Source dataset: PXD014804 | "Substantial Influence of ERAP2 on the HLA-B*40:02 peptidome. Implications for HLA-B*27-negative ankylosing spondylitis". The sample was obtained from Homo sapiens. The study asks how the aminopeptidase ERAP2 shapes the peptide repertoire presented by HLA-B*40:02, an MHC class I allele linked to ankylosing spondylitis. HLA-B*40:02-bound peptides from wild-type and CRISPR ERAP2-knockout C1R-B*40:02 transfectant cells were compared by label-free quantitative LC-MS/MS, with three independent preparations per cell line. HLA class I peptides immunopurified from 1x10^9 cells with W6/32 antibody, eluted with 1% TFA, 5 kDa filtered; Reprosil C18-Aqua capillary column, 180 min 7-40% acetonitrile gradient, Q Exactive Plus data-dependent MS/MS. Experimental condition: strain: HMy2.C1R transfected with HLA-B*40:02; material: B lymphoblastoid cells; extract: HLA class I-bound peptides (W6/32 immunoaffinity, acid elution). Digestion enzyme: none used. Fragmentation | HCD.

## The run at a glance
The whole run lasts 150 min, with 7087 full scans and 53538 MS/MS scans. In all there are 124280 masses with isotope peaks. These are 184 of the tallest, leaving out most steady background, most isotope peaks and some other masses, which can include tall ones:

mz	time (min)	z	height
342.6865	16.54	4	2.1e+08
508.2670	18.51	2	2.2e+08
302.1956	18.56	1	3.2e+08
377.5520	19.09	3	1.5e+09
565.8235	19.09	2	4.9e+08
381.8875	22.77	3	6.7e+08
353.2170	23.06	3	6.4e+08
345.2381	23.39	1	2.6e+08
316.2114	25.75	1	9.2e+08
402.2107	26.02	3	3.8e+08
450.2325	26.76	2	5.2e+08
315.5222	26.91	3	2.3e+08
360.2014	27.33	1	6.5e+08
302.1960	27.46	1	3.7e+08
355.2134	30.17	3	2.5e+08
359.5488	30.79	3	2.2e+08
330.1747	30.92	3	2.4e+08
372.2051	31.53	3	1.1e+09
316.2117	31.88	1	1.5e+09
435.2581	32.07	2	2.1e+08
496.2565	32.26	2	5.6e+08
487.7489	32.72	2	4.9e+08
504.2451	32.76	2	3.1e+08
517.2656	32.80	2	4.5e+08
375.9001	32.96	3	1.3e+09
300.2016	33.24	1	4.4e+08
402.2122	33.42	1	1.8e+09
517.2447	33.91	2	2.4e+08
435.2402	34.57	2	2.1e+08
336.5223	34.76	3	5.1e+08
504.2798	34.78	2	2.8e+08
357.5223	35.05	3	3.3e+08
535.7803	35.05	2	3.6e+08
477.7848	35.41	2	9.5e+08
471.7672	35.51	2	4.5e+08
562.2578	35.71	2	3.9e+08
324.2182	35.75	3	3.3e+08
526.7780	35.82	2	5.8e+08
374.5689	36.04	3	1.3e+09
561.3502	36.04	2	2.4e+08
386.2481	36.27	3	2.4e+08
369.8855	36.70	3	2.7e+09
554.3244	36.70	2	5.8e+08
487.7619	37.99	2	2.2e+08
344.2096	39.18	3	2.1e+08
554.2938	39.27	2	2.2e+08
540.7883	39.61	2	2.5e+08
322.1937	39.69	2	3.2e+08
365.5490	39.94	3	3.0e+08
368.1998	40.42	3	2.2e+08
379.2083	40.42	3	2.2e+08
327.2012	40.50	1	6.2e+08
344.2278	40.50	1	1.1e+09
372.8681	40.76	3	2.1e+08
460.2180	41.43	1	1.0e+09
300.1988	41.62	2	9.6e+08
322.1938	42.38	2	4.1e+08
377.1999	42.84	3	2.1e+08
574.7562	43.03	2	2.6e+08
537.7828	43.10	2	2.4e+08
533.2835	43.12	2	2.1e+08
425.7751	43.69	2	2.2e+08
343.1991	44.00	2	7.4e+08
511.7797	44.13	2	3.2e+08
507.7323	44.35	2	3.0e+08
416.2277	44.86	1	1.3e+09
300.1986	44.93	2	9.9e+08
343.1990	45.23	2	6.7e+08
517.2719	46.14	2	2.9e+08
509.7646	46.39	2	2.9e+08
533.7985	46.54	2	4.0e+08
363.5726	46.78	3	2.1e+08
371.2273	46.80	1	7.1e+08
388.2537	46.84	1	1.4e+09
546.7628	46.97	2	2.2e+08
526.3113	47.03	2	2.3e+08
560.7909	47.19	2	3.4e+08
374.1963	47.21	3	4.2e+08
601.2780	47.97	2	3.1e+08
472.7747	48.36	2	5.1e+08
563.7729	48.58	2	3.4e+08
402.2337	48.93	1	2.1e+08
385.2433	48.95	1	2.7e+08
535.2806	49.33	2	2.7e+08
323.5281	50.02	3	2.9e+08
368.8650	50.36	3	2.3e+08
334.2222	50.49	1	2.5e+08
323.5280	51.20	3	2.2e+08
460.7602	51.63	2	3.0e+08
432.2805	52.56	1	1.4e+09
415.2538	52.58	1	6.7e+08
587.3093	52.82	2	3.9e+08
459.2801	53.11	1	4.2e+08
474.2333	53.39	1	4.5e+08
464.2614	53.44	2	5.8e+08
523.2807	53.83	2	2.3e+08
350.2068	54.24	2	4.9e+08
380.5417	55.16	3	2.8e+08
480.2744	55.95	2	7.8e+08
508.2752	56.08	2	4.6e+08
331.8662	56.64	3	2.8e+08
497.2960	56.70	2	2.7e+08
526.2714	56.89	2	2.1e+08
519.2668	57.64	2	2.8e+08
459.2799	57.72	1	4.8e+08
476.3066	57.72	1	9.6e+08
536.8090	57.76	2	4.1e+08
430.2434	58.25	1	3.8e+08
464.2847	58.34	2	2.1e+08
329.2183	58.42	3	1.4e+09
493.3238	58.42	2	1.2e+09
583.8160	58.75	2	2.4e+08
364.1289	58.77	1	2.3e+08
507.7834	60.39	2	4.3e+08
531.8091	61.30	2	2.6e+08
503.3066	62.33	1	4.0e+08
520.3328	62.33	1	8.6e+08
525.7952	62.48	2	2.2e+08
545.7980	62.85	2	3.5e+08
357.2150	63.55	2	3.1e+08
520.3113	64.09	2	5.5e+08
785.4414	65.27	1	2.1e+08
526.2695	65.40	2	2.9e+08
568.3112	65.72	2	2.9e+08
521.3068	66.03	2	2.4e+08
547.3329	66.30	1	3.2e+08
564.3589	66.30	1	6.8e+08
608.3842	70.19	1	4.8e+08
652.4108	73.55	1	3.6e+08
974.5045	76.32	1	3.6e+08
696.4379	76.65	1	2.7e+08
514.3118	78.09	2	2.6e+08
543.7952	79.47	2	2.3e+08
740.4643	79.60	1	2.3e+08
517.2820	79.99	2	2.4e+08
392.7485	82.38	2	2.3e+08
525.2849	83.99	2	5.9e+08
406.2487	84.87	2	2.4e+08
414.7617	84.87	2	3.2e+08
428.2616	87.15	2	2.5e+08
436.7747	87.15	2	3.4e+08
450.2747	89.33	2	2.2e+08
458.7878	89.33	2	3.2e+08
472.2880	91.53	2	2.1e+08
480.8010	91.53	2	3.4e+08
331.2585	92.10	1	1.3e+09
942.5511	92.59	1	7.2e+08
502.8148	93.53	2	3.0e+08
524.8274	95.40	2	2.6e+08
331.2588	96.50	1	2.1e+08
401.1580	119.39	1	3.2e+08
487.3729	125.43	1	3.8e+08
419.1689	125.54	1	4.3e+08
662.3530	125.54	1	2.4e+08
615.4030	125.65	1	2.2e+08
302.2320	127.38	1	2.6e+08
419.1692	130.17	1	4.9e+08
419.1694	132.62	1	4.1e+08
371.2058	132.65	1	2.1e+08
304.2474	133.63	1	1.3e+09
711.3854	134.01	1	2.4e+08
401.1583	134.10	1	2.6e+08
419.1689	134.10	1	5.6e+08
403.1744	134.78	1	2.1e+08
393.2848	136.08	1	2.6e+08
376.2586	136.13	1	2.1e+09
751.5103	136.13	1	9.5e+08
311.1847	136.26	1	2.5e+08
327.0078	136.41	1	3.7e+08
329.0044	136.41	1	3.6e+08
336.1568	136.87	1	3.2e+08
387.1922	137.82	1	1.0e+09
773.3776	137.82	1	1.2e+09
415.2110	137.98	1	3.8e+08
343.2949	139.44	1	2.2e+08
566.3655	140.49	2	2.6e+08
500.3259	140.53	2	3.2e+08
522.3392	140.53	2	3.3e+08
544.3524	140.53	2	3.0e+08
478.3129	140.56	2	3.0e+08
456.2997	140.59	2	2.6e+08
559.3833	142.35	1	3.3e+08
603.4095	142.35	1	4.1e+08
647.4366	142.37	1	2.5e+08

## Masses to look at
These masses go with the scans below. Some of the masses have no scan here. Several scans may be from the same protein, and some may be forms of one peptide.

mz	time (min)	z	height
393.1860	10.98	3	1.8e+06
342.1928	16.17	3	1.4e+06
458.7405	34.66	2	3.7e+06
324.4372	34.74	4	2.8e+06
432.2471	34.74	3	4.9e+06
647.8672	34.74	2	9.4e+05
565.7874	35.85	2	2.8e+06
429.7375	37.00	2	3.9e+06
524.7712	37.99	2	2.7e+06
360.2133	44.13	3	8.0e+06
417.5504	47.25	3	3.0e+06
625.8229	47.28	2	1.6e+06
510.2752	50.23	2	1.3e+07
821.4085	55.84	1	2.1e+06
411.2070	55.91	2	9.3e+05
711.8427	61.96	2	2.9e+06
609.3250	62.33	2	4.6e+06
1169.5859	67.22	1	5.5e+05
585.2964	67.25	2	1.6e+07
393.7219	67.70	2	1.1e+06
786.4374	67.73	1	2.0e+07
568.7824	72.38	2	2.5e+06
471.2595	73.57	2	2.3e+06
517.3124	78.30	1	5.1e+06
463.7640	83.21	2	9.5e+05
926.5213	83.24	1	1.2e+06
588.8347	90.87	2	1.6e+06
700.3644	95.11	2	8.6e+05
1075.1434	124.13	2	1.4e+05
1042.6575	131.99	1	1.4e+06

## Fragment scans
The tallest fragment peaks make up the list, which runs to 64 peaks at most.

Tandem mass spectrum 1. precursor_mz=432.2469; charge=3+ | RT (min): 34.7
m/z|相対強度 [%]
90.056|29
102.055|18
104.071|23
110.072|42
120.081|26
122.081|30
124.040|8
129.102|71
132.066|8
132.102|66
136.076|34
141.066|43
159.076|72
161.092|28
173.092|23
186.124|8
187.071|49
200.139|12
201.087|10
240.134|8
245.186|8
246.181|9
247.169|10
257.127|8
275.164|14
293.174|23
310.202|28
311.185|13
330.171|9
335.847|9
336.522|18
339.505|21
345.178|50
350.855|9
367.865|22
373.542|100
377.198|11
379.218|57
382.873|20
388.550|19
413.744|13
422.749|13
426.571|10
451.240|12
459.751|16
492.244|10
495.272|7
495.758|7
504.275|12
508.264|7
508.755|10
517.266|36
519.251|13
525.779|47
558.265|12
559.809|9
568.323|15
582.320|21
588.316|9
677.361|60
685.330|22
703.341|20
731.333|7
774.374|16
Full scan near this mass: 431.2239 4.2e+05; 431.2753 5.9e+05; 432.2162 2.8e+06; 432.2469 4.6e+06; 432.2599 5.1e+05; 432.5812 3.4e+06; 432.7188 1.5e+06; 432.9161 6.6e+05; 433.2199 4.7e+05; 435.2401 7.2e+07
Ion assignments: 132.102: y1, 245.186: y2, 558.265: b4, 525.779: b8²⁺, 582.320: b9²⁺, 240.134: b2-H2O, 459.751: b7-H2O²⁺, 517.266: b8-NH3²⁺, 426.571: p-NH3³⁺, 102.055: E immonium, 110.072: H immonium, 136.076: Y immonium
Sequence: KEYHIKHNIL, 0.90

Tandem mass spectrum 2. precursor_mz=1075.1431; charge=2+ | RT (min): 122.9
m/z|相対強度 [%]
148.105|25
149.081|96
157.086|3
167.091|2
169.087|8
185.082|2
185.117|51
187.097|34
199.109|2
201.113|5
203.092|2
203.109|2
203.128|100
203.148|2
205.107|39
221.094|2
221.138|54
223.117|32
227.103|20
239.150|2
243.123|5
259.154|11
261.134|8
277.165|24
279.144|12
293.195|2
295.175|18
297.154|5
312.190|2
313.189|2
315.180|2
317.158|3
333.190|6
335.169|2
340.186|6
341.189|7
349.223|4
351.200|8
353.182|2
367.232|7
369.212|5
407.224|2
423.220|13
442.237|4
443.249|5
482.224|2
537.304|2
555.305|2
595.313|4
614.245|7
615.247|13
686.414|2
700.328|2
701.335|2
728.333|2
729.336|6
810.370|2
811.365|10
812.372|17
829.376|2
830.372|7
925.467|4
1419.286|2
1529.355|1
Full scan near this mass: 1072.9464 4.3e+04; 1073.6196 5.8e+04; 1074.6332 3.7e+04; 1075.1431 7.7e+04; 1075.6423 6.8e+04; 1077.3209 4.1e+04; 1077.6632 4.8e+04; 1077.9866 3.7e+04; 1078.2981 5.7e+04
Ion assignments: none
Sequence: unassigned

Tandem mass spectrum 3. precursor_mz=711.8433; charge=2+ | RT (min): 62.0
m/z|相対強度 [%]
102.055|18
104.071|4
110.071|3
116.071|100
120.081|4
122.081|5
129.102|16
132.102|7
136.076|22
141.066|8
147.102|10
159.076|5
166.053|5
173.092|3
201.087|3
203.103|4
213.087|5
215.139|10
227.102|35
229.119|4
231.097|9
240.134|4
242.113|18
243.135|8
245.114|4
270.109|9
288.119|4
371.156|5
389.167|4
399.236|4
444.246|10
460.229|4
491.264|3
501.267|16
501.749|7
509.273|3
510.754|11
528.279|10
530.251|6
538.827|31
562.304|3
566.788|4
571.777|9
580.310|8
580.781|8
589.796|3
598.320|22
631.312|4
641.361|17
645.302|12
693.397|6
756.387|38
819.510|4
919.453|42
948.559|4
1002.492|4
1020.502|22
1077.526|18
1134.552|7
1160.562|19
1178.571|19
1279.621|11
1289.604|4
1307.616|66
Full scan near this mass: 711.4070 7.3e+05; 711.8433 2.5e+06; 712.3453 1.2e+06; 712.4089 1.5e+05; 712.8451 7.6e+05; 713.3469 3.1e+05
Ion assignments: 116.071: y1, 245.114: y2, 399.236: b3, 528.279: b4, 641.361: b5, 756.387: b6, 919.453: b7, 460.229: b7²⁺, 1020.502: b8, 510.754: b8²⁺, 1077.526: b9, 1178.571: b10, 1307.616: b11, 227.102: y2-H2O, 1002.492: b8-H2O, 501.749: b8-H2O²⁺, 1160.562: b10-H2O, 580.781: b10-H2O²⁺, 1289.604: b11-H2O, 645.302: b11-H2O²⁺, 1279.621: a11, 141.066: internal TG-H2O, 159.076: internal TG, 203.103: internal TE-CO, 213.087: internal TE-H2O, 215.139: internal EI-CO, 229.119: internal ID, 231.097: internal TE, 243.135: internal EI, 270.109: internal GTE-H2O, 288.119: internal GTE, 389.167: internal TGTE, 102.055: E immonium, 136.076: Y immonium
Sequence: REIEIDYTGTEP, 0.99

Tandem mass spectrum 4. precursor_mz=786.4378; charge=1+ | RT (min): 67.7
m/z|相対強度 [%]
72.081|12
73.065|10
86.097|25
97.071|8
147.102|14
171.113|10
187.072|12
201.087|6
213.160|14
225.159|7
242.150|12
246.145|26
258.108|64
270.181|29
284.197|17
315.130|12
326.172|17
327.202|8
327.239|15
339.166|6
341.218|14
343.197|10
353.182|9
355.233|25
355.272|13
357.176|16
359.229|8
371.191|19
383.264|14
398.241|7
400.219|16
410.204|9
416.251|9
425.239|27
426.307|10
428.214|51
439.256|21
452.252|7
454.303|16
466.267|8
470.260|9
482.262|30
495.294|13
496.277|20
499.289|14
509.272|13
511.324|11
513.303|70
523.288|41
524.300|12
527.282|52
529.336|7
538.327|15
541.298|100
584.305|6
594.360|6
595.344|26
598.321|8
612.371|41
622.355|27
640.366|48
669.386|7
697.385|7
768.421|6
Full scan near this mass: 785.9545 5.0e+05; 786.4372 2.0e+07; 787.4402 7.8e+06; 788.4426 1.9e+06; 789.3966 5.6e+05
Ion assignments: 246.145: y3, 359.229: y4, 416.251: y5, 529.336: y6, 187.072: b2, 258.108: b3, 371.191: b4, 428.214: b5, 541.298: b6, 640.366: b7, 697.385: b8, 341.218: y4-H2O, 353.182: b4-H2O, 410.204: b5-H2O, 523.288: b6-H2O, 622.355: b7-H2O, 343.197: a4, 400.219: a5, 513.303: a6, 612.371: a7, 768.421: p-H2O, 242.150: internal ALG, 270.181: internal GLV, 284.197: internal LGL, 327.202: internal GLVG, 355.233: internal ALGL, 383.264: internal LGLV, 72.081: V immonium, 86.097: L/I immonium
Sequence: GEALGLVGA, 0.99

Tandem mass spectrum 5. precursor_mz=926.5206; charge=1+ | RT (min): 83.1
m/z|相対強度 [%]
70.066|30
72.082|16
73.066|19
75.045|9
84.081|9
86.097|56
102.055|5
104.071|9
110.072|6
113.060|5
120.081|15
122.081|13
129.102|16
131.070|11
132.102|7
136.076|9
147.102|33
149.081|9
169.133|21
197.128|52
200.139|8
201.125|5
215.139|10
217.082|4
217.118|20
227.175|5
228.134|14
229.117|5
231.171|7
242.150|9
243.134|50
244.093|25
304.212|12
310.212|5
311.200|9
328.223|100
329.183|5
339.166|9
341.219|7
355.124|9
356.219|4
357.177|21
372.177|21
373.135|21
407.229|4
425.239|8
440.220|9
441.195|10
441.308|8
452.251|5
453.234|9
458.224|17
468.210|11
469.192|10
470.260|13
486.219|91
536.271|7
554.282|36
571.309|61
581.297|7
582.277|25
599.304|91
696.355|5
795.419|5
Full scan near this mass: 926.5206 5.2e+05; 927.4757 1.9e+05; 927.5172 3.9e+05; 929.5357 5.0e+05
Ion assignments: 132.102: y1, 231.171: y2, 328.223: y3, 441.308: y4, 243.134: b2, 372.177: b3, 486.219: b4, 599.304: b5, 696.355: b6, 795.419: b7, 310.212: y3-H2O, 468.210: b4-H2O, 469.192: b4-NH3, 581.297: b5-H2O, 582.277: b5-NH3, 215.139: a2, 458.224: a4, 571.309: a5, 169.133: internal PV-CO, 197.128: internal PV, 200.139: internal NI-CO, 228.134: internal NI, 244.093: internal EN, 339.166: internal ENI-H2O, 355.124: internal EEN-H2O, 357.177: internal ENI, 373.135: internal EEN, 70.066: P immonium, 72.082: V immonium, 86.097: L/I immonium, 102.055: E immonium
Sequence: LEENIPVL, 0.95

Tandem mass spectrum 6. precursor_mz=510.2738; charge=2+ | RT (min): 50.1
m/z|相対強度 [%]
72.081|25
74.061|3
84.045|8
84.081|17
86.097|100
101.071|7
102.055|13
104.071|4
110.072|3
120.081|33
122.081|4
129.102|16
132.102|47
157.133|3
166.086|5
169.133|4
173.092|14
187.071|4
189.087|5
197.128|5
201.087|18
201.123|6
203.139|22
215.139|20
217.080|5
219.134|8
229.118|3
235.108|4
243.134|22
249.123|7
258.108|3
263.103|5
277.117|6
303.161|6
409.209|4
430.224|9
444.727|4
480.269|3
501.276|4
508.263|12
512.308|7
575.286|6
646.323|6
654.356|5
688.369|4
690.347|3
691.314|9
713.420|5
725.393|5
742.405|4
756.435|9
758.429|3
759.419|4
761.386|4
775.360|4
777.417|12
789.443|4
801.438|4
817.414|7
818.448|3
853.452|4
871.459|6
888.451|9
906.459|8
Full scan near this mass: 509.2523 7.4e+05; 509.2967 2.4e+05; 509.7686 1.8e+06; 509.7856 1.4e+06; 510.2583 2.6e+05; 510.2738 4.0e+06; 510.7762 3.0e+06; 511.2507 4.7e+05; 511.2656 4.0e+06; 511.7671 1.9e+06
Ion assignments: 132.102: y1, 203.139: y2, 777.417: y7, 906.459: y8, 243.134: b2, 688.369: b6, 817.414: b7, 409.209: b7²⁺, 888.451: b8, 444.727: b8²⁺, 713.420: y7-CH4SO, 215.139: a2, 173.092: internal EA-CO, 187.071: internal GE, 201.087: internal EA, 258.108: internal GEA, 84.045: E-H2O immonium, 84.081: K-NH3 immonium, 86.097: L/I immonium, 102.055: E immonium
Sequence: IEKM[+15.9949]LGEAL, 0.98

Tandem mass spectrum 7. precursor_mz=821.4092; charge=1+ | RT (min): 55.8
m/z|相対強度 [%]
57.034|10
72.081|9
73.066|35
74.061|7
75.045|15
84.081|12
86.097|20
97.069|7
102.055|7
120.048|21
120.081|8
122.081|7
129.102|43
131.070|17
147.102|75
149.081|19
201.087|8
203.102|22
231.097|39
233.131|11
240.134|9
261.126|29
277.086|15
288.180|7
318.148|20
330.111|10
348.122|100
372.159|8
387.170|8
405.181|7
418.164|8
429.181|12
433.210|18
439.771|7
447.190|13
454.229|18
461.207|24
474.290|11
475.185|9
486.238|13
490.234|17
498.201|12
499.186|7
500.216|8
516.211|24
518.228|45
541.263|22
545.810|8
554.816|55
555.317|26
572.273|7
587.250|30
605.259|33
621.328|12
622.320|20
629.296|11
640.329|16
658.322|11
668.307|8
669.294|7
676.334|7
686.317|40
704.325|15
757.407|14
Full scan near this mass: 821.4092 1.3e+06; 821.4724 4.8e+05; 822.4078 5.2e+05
Ion assignments: 474.290: y5, 621.328: y6, 201.087: b2, 348.122: b3, 461.207: b4, 518.228: b5, 605.259: b6, 704.325: b7, 454.229: b5-CH4SO, 500.216: b5-H2O, 541.263: b6-CH4SO, 587.250: b6-H2O, 640.329: b7-CH4SO, 686.317: b7-H2O, 433.210: a4, 490.234: a5, 676.334: a7, 757.407: p-CH4SO, 318.148: internal M[+15.9949]LG, 405.181: internal M[+15.9949]LGS, 447.190: internal EM[+15.9949]LG, 72.081: V immonium, 86.097: L/I immonium, 102.055: E immonium
Sequence: AEM[+15.9949]LGSVV, 0.99

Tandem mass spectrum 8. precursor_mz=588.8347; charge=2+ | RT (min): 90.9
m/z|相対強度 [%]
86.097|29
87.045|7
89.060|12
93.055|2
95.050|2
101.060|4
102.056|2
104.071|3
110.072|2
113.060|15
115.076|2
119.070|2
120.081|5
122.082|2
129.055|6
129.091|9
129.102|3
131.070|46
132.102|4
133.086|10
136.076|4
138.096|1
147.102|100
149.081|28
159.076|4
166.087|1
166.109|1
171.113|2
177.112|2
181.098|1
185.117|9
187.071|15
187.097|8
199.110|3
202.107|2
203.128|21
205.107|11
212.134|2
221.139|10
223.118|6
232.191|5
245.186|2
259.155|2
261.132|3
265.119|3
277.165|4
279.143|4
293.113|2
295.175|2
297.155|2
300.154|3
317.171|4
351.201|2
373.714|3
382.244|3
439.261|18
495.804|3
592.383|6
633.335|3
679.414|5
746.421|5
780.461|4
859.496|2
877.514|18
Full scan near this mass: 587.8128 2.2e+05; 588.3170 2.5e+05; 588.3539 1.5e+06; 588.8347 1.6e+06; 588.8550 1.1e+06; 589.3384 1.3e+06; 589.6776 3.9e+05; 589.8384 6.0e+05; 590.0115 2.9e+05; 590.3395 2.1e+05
Ion assignments: 132.102: y1, 245.186: y2, 382.244: y3, 592.383: y5, 679.414: y6, 780.461: y7, 877.514: y8, 439.261: y8²⁺, 495.804: y9²⁺, 187.071: b2, 300.154: b3, 859.496: y8-H2O, 159.076: a2, 633.335: internal PTSPLH, 86.097: L/I immonium, 102.056: E immonium, 110.072: H immonium
Sequence: GELPTSPLHLL, 0.99

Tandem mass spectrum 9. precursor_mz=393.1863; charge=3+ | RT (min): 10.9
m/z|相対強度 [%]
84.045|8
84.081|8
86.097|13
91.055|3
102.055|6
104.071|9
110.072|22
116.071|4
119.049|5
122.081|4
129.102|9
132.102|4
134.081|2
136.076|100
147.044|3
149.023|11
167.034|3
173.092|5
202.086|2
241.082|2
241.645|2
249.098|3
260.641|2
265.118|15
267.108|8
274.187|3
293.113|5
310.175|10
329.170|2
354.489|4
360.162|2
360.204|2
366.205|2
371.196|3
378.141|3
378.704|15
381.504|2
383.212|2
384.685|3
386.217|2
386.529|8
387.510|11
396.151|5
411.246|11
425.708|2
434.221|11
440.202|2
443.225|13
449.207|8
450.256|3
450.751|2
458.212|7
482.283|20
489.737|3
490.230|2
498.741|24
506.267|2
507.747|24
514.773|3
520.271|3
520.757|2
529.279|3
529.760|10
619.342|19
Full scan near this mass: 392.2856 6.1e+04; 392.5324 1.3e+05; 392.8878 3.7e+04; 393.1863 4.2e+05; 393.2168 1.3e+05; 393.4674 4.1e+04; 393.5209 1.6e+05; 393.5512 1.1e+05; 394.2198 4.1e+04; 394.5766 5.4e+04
Ion assignments: 274.187: y2, 411.246: y3, 482.283: y4, 241.645: y4²⁺, 619.342: y5, 310.175: y5²⁺, 378.704: y6²⁺, 443.225: y7²⁺, 507.747: y8²⁺, 293.113: b2, 434.221: y7-H2O²⁺, 498.741: y8-H2O²⁺, 265.118: a2, 387.510: p-NH3³⁺, 249.098: internal EH-H2O, 267.108: internal EH, 378.141: internal EEH-H2O, 396.151: internal EEH, 84.045: E-H2O immonium, 102.055: E immonium, 110.072: H immonium, 136.076: Y immonium
Sequence: YEEHHAHRV, 0.90

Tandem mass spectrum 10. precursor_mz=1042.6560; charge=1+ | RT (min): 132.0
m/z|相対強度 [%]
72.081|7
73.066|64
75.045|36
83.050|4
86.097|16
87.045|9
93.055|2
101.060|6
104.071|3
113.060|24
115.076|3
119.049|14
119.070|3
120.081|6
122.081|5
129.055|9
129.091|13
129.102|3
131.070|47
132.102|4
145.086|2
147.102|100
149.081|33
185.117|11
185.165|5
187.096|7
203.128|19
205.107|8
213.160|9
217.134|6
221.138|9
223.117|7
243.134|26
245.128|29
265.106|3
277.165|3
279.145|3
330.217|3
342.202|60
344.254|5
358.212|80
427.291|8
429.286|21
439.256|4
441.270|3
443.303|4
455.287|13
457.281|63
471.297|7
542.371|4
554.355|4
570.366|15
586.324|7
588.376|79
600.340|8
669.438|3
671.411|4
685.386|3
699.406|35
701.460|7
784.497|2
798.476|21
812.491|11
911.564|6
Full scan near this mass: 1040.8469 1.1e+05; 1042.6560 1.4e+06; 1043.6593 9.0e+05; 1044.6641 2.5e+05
Ion assignments: 132.102: y1, 344.254: y3, 588.376: y5, 701.460: y6, 243.134: b2, 342.202: b3, 455.287: b4, 699.406: b6, 812.491: b7, 911.564: b8, 213.160: y2-H2O, 427.291: a4, 671.411: a6, 784.497: a7, 358.212: internal IPF, 439.256: internal EVIP, 457.281: internal VIPF, 471.297: internal IPFL, 72.081: V immonium, 86.097: L/I immonium, 120.081: F immonium
Sequence: IEVIPFLVL, 0.99

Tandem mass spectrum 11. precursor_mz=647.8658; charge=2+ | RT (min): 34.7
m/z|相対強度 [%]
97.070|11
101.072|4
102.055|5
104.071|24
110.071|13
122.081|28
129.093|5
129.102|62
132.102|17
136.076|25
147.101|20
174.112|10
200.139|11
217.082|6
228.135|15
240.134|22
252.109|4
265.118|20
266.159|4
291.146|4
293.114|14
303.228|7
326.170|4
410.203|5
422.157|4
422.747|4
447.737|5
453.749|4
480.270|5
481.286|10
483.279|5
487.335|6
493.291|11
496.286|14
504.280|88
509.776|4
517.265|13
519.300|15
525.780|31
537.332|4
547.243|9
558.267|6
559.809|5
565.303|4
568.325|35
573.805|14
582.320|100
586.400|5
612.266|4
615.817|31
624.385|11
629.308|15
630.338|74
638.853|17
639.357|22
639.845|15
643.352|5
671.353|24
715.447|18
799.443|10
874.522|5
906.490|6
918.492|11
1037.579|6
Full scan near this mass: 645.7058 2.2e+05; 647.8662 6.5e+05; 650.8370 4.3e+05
The same neutral mass as scan 1, at another charge and at about the same time. Recurring here: scan 1's b4, b8²⁺, b9²⁺ and y1.
Ion assignments: 132.102: y1, 496.286: y4, 624.385: y5, 874.522: y7, 1037.579: y8, 519.300: y8²⁺, 558.267: b4, 671.353: b5, 799.443: b6, 525.780: b8²⁺, 582.320: b9²⁺, 240.134: b2-H2O, 918.492: b7-H2O, 517.265: b8-NH3²⁺, 573.805: b9-NH3²⁺, 643.352: a5, 638.853: p-H2O²⁺, 639.357: p-NH3²⁺, 493.291: internal IKHN, 102.055: E immonium, 110.071: H immonium, 136.076: Y immonium
Sequence: KEYHIKHNIL, 0.99

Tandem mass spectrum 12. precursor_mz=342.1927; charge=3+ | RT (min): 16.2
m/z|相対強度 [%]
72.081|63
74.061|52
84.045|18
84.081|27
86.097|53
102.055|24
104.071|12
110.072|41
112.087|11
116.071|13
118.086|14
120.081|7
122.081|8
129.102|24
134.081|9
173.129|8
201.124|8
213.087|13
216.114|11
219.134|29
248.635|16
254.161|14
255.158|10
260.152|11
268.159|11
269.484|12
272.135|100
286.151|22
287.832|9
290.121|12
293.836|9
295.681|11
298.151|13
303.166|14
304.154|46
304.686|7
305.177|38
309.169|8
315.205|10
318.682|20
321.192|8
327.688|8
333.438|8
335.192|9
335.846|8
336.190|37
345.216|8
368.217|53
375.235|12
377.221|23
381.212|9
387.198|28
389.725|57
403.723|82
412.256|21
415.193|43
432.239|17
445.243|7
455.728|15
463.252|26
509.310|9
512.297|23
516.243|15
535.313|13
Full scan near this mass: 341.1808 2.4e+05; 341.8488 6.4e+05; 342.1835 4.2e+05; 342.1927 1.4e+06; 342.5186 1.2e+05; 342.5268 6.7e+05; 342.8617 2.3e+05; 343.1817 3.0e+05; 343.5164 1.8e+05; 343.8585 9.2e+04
Ion assignments: 118.086: y1, 219.134: y2, 327.688: y6²⁺, 377.221: y7²⁺, 272.135: b2, 335.192: b6²⁺, 403.723: b7²⁺, 201.124: y2-H2O, 318.682: y6-H2O²⁺, 368.217: y7-H2O²⁺, 445.243: b8-H2O²⁺, 336.190: p-H2O³⁺, 72.081: V immonium, 74.061: T immonium, 110.072: H immonium, 112.087: R-NH3 immonium
Sequence: RDVRAAHTV, 0.98

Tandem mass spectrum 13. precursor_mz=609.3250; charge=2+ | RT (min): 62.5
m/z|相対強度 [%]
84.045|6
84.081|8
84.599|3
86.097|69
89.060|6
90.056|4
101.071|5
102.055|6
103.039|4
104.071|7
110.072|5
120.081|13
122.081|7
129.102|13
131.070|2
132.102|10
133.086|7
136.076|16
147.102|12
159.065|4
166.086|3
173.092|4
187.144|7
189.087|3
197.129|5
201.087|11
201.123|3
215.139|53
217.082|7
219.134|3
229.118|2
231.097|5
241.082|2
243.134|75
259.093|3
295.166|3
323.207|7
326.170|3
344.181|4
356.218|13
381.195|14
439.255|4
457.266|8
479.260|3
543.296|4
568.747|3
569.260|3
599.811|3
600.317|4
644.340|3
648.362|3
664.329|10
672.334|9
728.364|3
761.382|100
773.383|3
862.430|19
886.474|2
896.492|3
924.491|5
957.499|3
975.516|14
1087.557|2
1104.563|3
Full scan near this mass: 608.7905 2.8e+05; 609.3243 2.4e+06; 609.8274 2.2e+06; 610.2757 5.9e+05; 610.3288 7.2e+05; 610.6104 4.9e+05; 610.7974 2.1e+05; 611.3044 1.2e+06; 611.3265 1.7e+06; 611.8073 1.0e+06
Ion assignments: 90.056: y1, 664.329: y6, 761.382: y7, 381.195: y7²⁺, 862.430: y8, 975.516: y9, 1104.563: y10, 243.134: b2, 356.218: b3, 457.266: b4, 201.087: y2-H2O, 957.499: y9-H2O, 479.260: y9-H2O²⁺, 439.255: b4-H2O, 215.139: a2, 600.317: p-H2O²⁺, 323.207: internal PPK, 326.170: internal ELT-H2O, 344.181: internal ELT, 543.296: internal PPKGY, 672.334: internal PPKGYE, 84.045: E-H2O immonium, 84.081: K-NH3 immonium, 86.097: L/I immonium, 102.055: E immonium, 136.076: Y immonium
Sequence: IELTPPKGYEA, 0.99

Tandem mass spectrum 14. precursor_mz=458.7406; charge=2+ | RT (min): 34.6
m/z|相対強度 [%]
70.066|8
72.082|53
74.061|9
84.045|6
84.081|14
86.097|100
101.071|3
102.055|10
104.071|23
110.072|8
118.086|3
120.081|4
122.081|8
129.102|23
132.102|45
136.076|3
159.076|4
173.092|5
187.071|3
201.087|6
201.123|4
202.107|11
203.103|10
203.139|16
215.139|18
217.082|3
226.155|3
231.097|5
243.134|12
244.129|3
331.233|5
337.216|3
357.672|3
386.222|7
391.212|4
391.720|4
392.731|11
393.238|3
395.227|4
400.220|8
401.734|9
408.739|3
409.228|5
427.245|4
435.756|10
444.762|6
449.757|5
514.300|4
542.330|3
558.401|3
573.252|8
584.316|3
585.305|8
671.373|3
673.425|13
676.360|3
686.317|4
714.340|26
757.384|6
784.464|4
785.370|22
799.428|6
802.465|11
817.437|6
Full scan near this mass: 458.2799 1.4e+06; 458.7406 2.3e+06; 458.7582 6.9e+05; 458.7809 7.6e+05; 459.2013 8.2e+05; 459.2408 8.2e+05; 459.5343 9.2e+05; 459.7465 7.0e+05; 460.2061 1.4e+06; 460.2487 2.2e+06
Ion assignments: 132.102: y1, 203.139: y2, 585.305: b5, 714.340: b6, 357.672: b6²⁺, 785.370: b7, 201.123: a2, 757.384: a7, 173.092: internal AE-CO, 201.087: internal AE, 72.082: V immonium, 84.045: E-H2O immonium, 86.097: L/I immonium, 102.055: E immonium
Sequence: VERAEEAL, 0.40; else anything else, 0.60

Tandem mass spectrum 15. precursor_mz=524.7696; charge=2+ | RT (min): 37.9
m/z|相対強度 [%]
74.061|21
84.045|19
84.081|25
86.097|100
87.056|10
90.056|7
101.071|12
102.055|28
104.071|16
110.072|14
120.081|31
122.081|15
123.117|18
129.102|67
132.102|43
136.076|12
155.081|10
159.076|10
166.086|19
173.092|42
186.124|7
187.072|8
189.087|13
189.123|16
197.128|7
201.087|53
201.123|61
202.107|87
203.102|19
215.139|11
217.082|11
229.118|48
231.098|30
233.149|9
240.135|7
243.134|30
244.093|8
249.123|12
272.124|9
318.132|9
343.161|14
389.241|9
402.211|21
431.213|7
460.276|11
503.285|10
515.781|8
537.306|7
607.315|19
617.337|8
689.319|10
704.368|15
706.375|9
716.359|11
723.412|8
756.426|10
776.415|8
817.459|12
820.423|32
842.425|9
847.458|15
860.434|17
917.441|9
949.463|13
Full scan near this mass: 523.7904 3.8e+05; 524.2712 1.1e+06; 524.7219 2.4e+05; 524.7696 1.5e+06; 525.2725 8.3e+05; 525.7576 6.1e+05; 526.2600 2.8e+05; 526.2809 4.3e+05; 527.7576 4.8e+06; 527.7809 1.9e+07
Ion assignments: 132.102: y1, 389.241: y3, 460.276: y4, 607.315: y5, 706.375: y6, 820.423: y7, 949.463: y8, 229.118: b2, 343.161: b3, 917.441: b8, 243.134: y2-H2O, 756.426: y7-CH4SO, 201.123: a2, 84.045: E-H2O immonium, 84.081: K-NH3 immonium, 86.097: L/I immonium, 87.056: N immonium, 102.055: E immonium
Sequence: VENVM[+15.9949]AKEI, 0.99

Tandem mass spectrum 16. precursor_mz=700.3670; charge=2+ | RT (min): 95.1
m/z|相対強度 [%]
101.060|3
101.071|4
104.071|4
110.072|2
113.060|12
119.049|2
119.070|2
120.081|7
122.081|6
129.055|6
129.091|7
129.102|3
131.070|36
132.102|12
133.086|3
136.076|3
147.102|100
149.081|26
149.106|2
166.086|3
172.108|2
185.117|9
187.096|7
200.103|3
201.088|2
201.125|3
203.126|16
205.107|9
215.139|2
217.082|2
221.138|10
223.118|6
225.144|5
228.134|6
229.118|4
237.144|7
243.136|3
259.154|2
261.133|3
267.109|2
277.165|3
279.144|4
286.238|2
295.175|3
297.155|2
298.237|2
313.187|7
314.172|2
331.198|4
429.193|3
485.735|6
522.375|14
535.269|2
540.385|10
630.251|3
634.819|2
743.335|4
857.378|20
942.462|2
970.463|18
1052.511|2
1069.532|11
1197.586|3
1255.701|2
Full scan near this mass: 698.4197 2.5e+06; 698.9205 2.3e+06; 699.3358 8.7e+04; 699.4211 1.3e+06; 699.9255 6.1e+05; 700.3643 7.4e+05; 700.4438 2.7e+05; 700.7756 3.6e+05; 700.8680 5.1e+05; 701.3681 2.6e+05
Ion assignments: 132.102: y1, 331.198: y3, 267.109: b2, 630.251: b5, 743.335: b6, 857.378: b7, 429.193: b7²⁺, 970.463: b8, 485.735: b8²⁺, 1069.532: b9, 535.269: b9²⁺, 1197.586: b10, 634.819: b11²⁺, 313.187: y3-H2O, 314.172: y3-NH3, 1052.511: b9-NH3, 942.462: a8, 101.071: Q immonium, 110.072: H immonium, 120.081: F immonium
Sequence: HEFTDLNLVQAL, 0.99

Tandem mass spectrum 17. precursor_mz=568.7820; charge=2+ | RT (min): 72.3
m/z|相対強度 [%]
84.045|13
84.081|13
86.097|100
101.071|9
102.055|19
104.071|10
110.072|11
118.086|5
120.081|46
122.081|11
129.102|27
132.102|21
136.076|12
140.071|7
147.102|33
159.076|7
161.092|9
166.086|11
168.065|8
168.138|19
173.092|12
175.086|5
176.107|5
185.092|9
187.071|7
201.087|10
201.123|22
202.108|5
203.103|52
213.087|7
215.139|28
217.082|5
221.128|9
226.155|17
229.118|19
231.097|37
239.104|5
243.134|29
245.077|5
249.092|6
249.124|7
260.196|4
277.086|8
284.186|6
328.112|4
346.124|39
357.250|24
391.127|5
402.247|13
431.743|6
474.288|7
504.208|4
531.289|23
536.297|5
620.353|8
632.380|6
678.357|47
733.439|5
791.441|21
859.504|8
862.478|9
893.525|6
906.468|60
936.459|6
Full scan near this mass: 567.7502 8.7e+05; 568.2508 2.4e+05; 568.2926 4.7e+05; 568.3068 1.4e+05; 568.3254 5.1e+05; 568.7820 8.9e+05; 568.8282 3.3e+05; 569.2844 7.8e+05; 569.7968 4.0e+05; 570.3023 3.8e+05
Ion assignments: 132.102: y1, 402.247: y3, 531.289: y4, 678.357: y5, 791.441: y6, 906.468: y7, 231.097: b2, 346.124: b3, 213.087: b2-H2O, 328.112: b3-H2O, 203.103: a2, 201.123: internal DL-CO, 217.082: internal ED-CO, 229.118: internal DL, 245.077: internal ED, 84.045: E-H2O immonium, 86.097: L/I immonium, 102.055: E immonium, 120.081: F immonium
Sequence: TEDLFENRL, 0.99

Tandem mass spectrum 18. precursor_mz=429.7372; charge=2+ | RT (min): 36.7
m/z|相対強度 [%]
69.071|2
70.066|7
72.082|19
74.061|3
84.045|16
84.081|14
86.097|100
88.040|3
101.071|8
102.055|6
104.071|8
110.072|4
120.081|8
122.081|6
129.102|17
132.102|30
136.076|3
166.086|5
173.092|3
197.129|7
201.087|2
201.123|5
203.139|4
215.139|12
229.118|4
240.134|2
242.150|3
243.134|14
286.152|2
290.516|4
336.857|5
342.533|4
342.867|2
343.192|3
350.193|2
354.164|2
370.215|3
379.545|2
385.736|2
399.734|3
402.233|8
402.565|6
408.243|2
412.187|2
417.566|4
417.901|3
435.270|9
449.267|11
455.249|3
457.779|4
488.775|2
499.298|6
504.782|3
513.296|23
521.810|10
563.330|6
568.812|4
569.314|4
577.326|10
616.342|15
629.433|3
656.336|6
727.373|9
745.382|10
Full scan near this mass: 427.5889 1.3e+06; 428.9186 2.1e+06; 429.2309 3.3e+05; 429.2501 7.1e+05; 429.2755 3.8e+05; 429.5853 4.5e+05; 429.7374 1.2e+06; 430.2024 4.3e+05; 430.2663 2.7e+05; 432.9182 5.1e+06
Ion assignments: 132.102: y1, 203.139: y2, 616.342: y6, 745.382: y7, 243.134: b2, 656.336: b6, 727.373: b7, 215.139: a2, 84.045: E-H2O immonium, 86.097: L/I immonium, 102.055: E immonium
Sequence: LEARGEAL, 0.85; else anything else, 0.15

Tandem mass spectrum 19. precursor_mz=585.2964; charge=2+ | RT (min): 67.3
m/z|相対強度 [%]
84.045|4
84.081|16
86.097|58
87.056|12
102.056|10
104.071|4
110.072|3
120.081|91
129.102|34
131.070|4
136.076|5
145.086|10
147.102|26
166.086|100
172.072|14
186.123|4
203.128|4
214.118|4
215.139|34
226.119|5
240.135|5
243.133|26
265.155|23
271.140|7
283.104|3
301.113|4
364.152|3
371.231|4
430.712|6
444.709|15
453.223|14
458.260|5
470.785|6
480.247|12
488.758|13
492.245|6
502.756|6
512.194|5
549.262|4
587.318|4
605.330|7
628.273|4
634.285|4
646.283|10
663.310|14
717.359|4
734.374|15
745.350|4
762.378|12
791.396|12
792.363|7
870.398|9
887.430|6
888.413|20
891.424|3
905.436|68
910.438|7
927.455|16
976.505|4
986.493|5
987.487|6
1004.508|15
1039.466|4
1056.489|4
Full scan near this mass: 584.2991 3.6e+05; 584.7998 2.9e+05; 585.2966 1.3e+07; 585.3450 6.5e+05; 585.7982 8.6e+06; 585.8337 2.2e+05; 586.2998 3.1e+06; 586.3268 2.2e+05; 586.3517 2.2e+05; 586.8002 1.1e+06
Ion assignments: 166.086: y1, 265.155: y2, 927.455: y8, 1056.489: y9, 243.133: b2, 371.231: b3, 458.260: b4, 605.330: b5, 734.374: b6, 791.396: b7, 905.436: b8, 453.223: b8²⁺, 1004.508: b9, 502.756: b9²⁺, 910.438: y8-NH3, 1039.466: y9-NH3, 587.318: b5-H2O, 887.430: b8-H2O, 888.413: b8-NH3, 444.709: b8-NH3²⁺, 986.493: b9-H2O, 987.487: b9-NH3, 215.139: a2, 976.505: a9, 172.072: internal GN, 186.123: internal NV-CO, 214.118: internal NV, 271.140: internal GNV, 283.104: internal EGN-H2O, 301.113: internal EGN, 364.152: internal SFE, 492.245: internal EKSF, 84.045: E-H2O immonium, 84.081: K-NH3 immonium, 86.097: L/I immonium, 87.056: N immonium, 102.056: E immonium, 120.081: F immonium
Sequence: LEKSFEGNVF, 0.99

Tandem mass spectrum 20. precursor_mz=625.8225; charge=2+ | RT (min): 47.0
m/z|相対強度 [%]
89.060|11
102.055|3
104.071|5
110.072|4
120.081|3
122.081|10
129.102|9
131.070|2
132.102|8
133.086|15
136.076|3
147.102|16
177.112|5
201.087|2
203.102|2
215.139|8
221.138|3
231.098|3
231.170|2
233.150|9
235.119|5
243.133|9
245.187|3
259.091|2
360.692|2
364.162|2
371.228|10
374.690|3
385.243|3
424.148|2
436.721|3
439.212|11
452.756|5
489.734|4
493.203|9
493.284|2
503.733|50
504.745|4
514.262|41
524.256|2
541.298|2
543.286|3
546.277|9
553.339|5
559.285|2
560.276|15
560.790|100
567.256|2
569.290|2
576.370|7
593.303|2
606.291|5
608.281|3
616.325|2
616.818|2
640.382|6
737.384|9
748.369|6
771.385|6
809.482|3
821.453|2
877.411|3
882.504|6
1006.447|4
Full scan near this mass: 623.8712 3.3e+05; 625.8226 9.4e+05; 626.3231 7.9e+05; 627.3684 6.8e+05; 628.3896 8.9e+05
Ion assignments: 132.102: y1, 245.187: y2, 737.384: y6, 243.133: b2, 514.262: b4, 748.369: b6, 374.690: b6²⁺, 877.411: b7, 439.212: b7²⁺, 1006.447: b8, 503.733: b8²⁺, 560.276: b9²⁺, 593.303: b5-H2O, 215.139: a2, 616.818: p-H2O²⁺, 364.162: internal PHE, 493.203: internal PHEE, 606.291: internal PHEEI, 102.055: E immonium, 110.072: H immonium
Sequence: LERDPHEEIL, 0.99

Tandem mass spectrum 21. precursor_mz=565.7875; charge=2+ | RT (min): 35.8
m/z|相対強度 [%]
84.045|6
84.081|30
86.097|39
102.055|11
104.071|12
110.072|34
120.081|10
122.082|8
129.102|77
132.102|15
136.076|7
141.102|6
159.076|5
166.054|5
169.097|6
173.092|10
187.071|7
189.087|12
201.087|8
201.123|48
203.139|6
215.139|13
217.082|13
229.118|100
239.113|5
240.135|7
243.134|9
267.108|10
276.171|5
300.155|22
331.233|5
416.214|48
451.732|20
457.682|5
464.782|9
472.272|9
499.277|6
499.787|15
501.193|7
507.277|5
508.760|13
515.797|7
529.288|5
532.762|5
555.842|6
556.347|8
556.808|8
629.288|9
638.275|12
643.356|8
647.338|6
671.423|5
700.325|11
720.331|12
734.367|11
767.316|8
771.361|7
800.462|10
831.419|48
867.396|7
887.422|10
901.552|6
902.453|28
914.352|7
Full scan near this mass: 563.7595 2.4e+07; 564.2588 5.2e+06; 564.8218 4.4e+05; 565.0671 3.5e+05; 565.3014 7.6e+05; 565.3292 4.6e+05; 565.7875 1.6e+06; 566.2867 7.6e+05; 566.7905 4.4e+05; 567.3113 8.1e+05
Ion assignments: 132.102: y1, 203.139: y2, 331.233: y3, 647.338: y6, 734.367: y7, 831.419: y8, 416.214: y8²⁺, 902.453: y9, 451.732: y9²⁺, 229.118: b2, 300.155: b3, 201.123: a2, 141.102: internal AP-CO, 169.097: internal AP, 173.092: internal EA-CO, 201.087: internal EA, 501.193: internal PSSND, 629.288: internal PSSNDK, 84.045: E-H2O immonium, 84.081: K-NH3 immonium, 86.097: L/I immonium, 102.055: E immonium
Sequence: VEAPSSNDKAL, 0.99

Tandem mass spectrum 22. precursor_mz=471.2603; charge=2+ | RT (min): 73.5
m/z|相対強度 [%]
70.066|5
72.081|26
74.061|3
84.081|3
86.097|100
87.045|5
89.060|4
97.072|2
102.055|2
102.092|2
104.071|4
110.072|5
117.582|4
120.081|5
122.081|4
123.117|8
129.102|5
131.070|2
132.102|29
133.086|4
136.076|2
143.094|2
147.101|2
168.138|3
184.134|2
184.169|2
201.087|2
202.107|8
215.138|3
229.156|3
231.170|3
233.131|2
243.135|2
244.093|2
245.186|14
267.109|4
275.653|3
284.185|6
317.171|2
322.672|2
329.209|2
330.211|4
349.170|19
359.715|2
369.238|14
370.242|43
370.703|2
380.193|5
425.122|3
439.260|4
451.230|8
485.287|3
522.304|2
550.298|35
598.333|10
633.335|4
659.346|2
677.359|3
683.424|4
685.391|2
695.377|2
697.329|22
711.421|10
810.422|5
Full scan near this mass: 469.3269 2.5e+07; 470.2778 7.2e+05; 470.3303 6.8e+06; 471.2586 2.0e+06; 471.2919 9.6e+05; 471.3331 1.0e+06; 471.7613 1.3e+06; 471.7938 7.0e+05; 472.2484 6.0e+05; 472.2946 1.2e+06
Ion assignments: 132.102: y1, 245.186: y2, 267.109: b2, 380.193: b3, 451.230: b4, 550.298: b5, 275.653: b5²⁺, 697.329: b6, 349.170: b6²⁺, 810.422: b7, 633.335: b6-CH4SO, 522.304: a5, 439.260: p-CH4SO²⁺, 215.138: internal EI-CO, 243.135: internal EI, 72.081: V immonium, 86.097: L/I immonium, 102.055: E immonium, 110.072: H immonium
Sequence: HEIAVM[+15.9949]LL, 0.99

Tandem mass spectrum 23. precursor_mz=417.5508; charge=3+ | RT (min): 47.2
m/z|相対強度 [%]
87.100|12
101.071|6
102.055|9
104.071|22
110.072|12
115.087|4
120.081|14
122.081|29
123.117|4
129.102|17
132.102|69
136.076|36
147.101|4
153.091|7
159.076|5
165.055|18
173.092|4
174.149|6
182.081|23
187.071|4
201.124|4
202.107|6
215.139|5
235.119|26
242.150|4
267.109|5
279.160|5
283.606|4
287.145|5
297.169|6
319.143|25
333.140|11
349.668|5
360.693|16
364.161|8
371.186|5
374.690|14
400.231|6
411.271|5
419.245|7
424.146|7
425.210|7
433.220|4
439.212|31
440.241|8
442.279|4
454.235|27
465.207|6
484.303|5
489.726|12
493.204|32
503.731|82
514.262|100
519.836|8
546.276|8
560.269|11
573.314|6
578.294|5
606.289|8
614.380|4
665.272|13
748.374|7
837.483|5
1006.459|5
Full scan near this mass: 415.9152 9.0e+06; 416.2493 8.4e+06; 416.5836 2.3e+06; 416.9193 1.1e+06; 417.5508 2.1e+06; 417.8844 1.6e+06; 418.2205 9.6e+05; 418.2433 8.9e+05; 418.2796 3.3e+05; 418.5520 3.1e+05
Same neutral mass as scan 20, in a different charge state and at about the same time. Recurring here: that scan's b4, b6, b6²⁺, b7²⁺, b8, b8²⁺ and y1.
Ion assignments: 132.102: y1, 514.262: b4, 748.374: b6, 374.690: b6²⁺, 439.212: b7²⁺, 1006.459: b8, 503.731: b8²⁺, 215.139: a2, 364.161: internal PHE, 493.204: internal PHEE, 606.289: internal PHEEI, 102.055: E immonium, 110.072: H immonium
Sequence: LERDPHEEIL, 0.99

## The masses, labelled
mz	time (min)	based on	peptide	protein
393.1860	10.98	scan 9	YEEHHAHRV	PM20D2
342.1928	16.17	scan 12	RDVRAAHTV	BCAS4
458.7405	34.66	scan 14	VERAEEAL (only a guess)	NPC1, if the peptide is right
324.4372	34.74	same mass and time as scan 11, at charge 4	KEYHIKHNIL	KAT2A
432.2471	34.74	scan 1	KEYHIKHNIL	KAT2A
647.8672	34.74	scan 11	KEYHIKHNIL	KAT2A
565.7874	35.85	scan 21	VEAPSSNDKAL	NPC1
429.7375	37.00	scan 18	LEARGEAL	MAGEA3 (or a close relative)
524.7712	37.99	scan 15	VENVM[+15.9949]AKEI	IRAK2
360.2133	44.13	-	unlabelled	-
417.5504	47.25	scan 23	LERDPHEEIL	CETN3
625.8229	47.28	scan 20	LERDPHEEIL	CETN3
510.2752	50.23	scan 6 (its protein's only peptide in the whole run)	IEKM[+15.9949]LGEAL	HIF1AN (rests on one peptide)
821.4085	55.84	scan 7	AEM[+15.9949]LGSVV	MAGEA3 (or a close relative)
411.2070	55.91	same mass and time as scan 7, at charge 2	AEM[+15.9949]LGSVV	MAGEA3 (or a close relative)
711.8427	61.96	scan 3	REIEIDYTGTEP	TMEM30A
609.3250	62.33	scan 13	IELTPPKGYEA	L3MBTL2
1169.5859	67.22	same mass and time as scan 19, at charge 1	LEKSFEGNVF	TMEM30A
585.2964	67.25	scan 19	LEKSFEGNVF	TMEM30A
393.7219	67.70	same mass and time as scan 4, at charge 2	GEALGLVGA	MAGEA3 (or a close relative)
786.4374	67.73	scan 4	GEALGLVGA	MAGEA3 (or a close relative)
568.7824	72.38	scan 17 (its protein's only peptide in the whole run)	TEDLFENRL	LARP4B (rests on one peptide)
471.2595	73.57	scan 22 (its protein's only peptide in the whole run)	HEIAVM[+15.9949]LL	PSMD10 (rests on one peptide)
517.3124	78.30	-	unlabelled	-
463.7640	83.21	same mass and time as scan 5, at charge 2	LEENIPVL	BCAS4
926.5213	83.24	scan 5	LEENIPVL	BCAS4
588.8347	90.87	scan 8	GELPTSPLHLL	L3MBTL2
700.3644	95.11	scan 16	HEFTDLNLVQAL	CYTH1 (or a close relative)
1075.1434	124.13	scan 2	unlabelled	-
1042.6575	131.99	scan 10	IEVIPFLVL	NPC1

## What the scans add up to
- Scans 3 and 19: 2 peptides of Cell cycle control protein 50A (TMEM30A, Q9NV96). These scans cover residues 76-87 and 110-119 of its 361 residues.
- Scans 4, 7 and 18: 3 peptides of Melanoma-associated antigen 3 (MAGEA3, P43357). These scans cover residues 16-28 and 133-140 of its 314 residues. Each could also come from a close relative.
- Scans 5 and 12: 2 peptides of Breast carcinoma-amplified sequence 4 (BCAS4, Q8TDM0). These scans cover residues 93-100 and 203-211 of its 211 residues.
- Scans 8 and 13: 2 peptides of Lethal(3)malignant brain tumor-like protein 2 (L3MBTL2, Q969R5). These scans cover residues 62-72 and 495-505 of its 705 residues.
- Scans 10 and 21: 2 peptides of NPC intracellular cholesterol transporter 1 (NPC1, O15118). These scans cover residues 163-173 and 687-695 of its 1278 residues. Scan 14 may belong here too.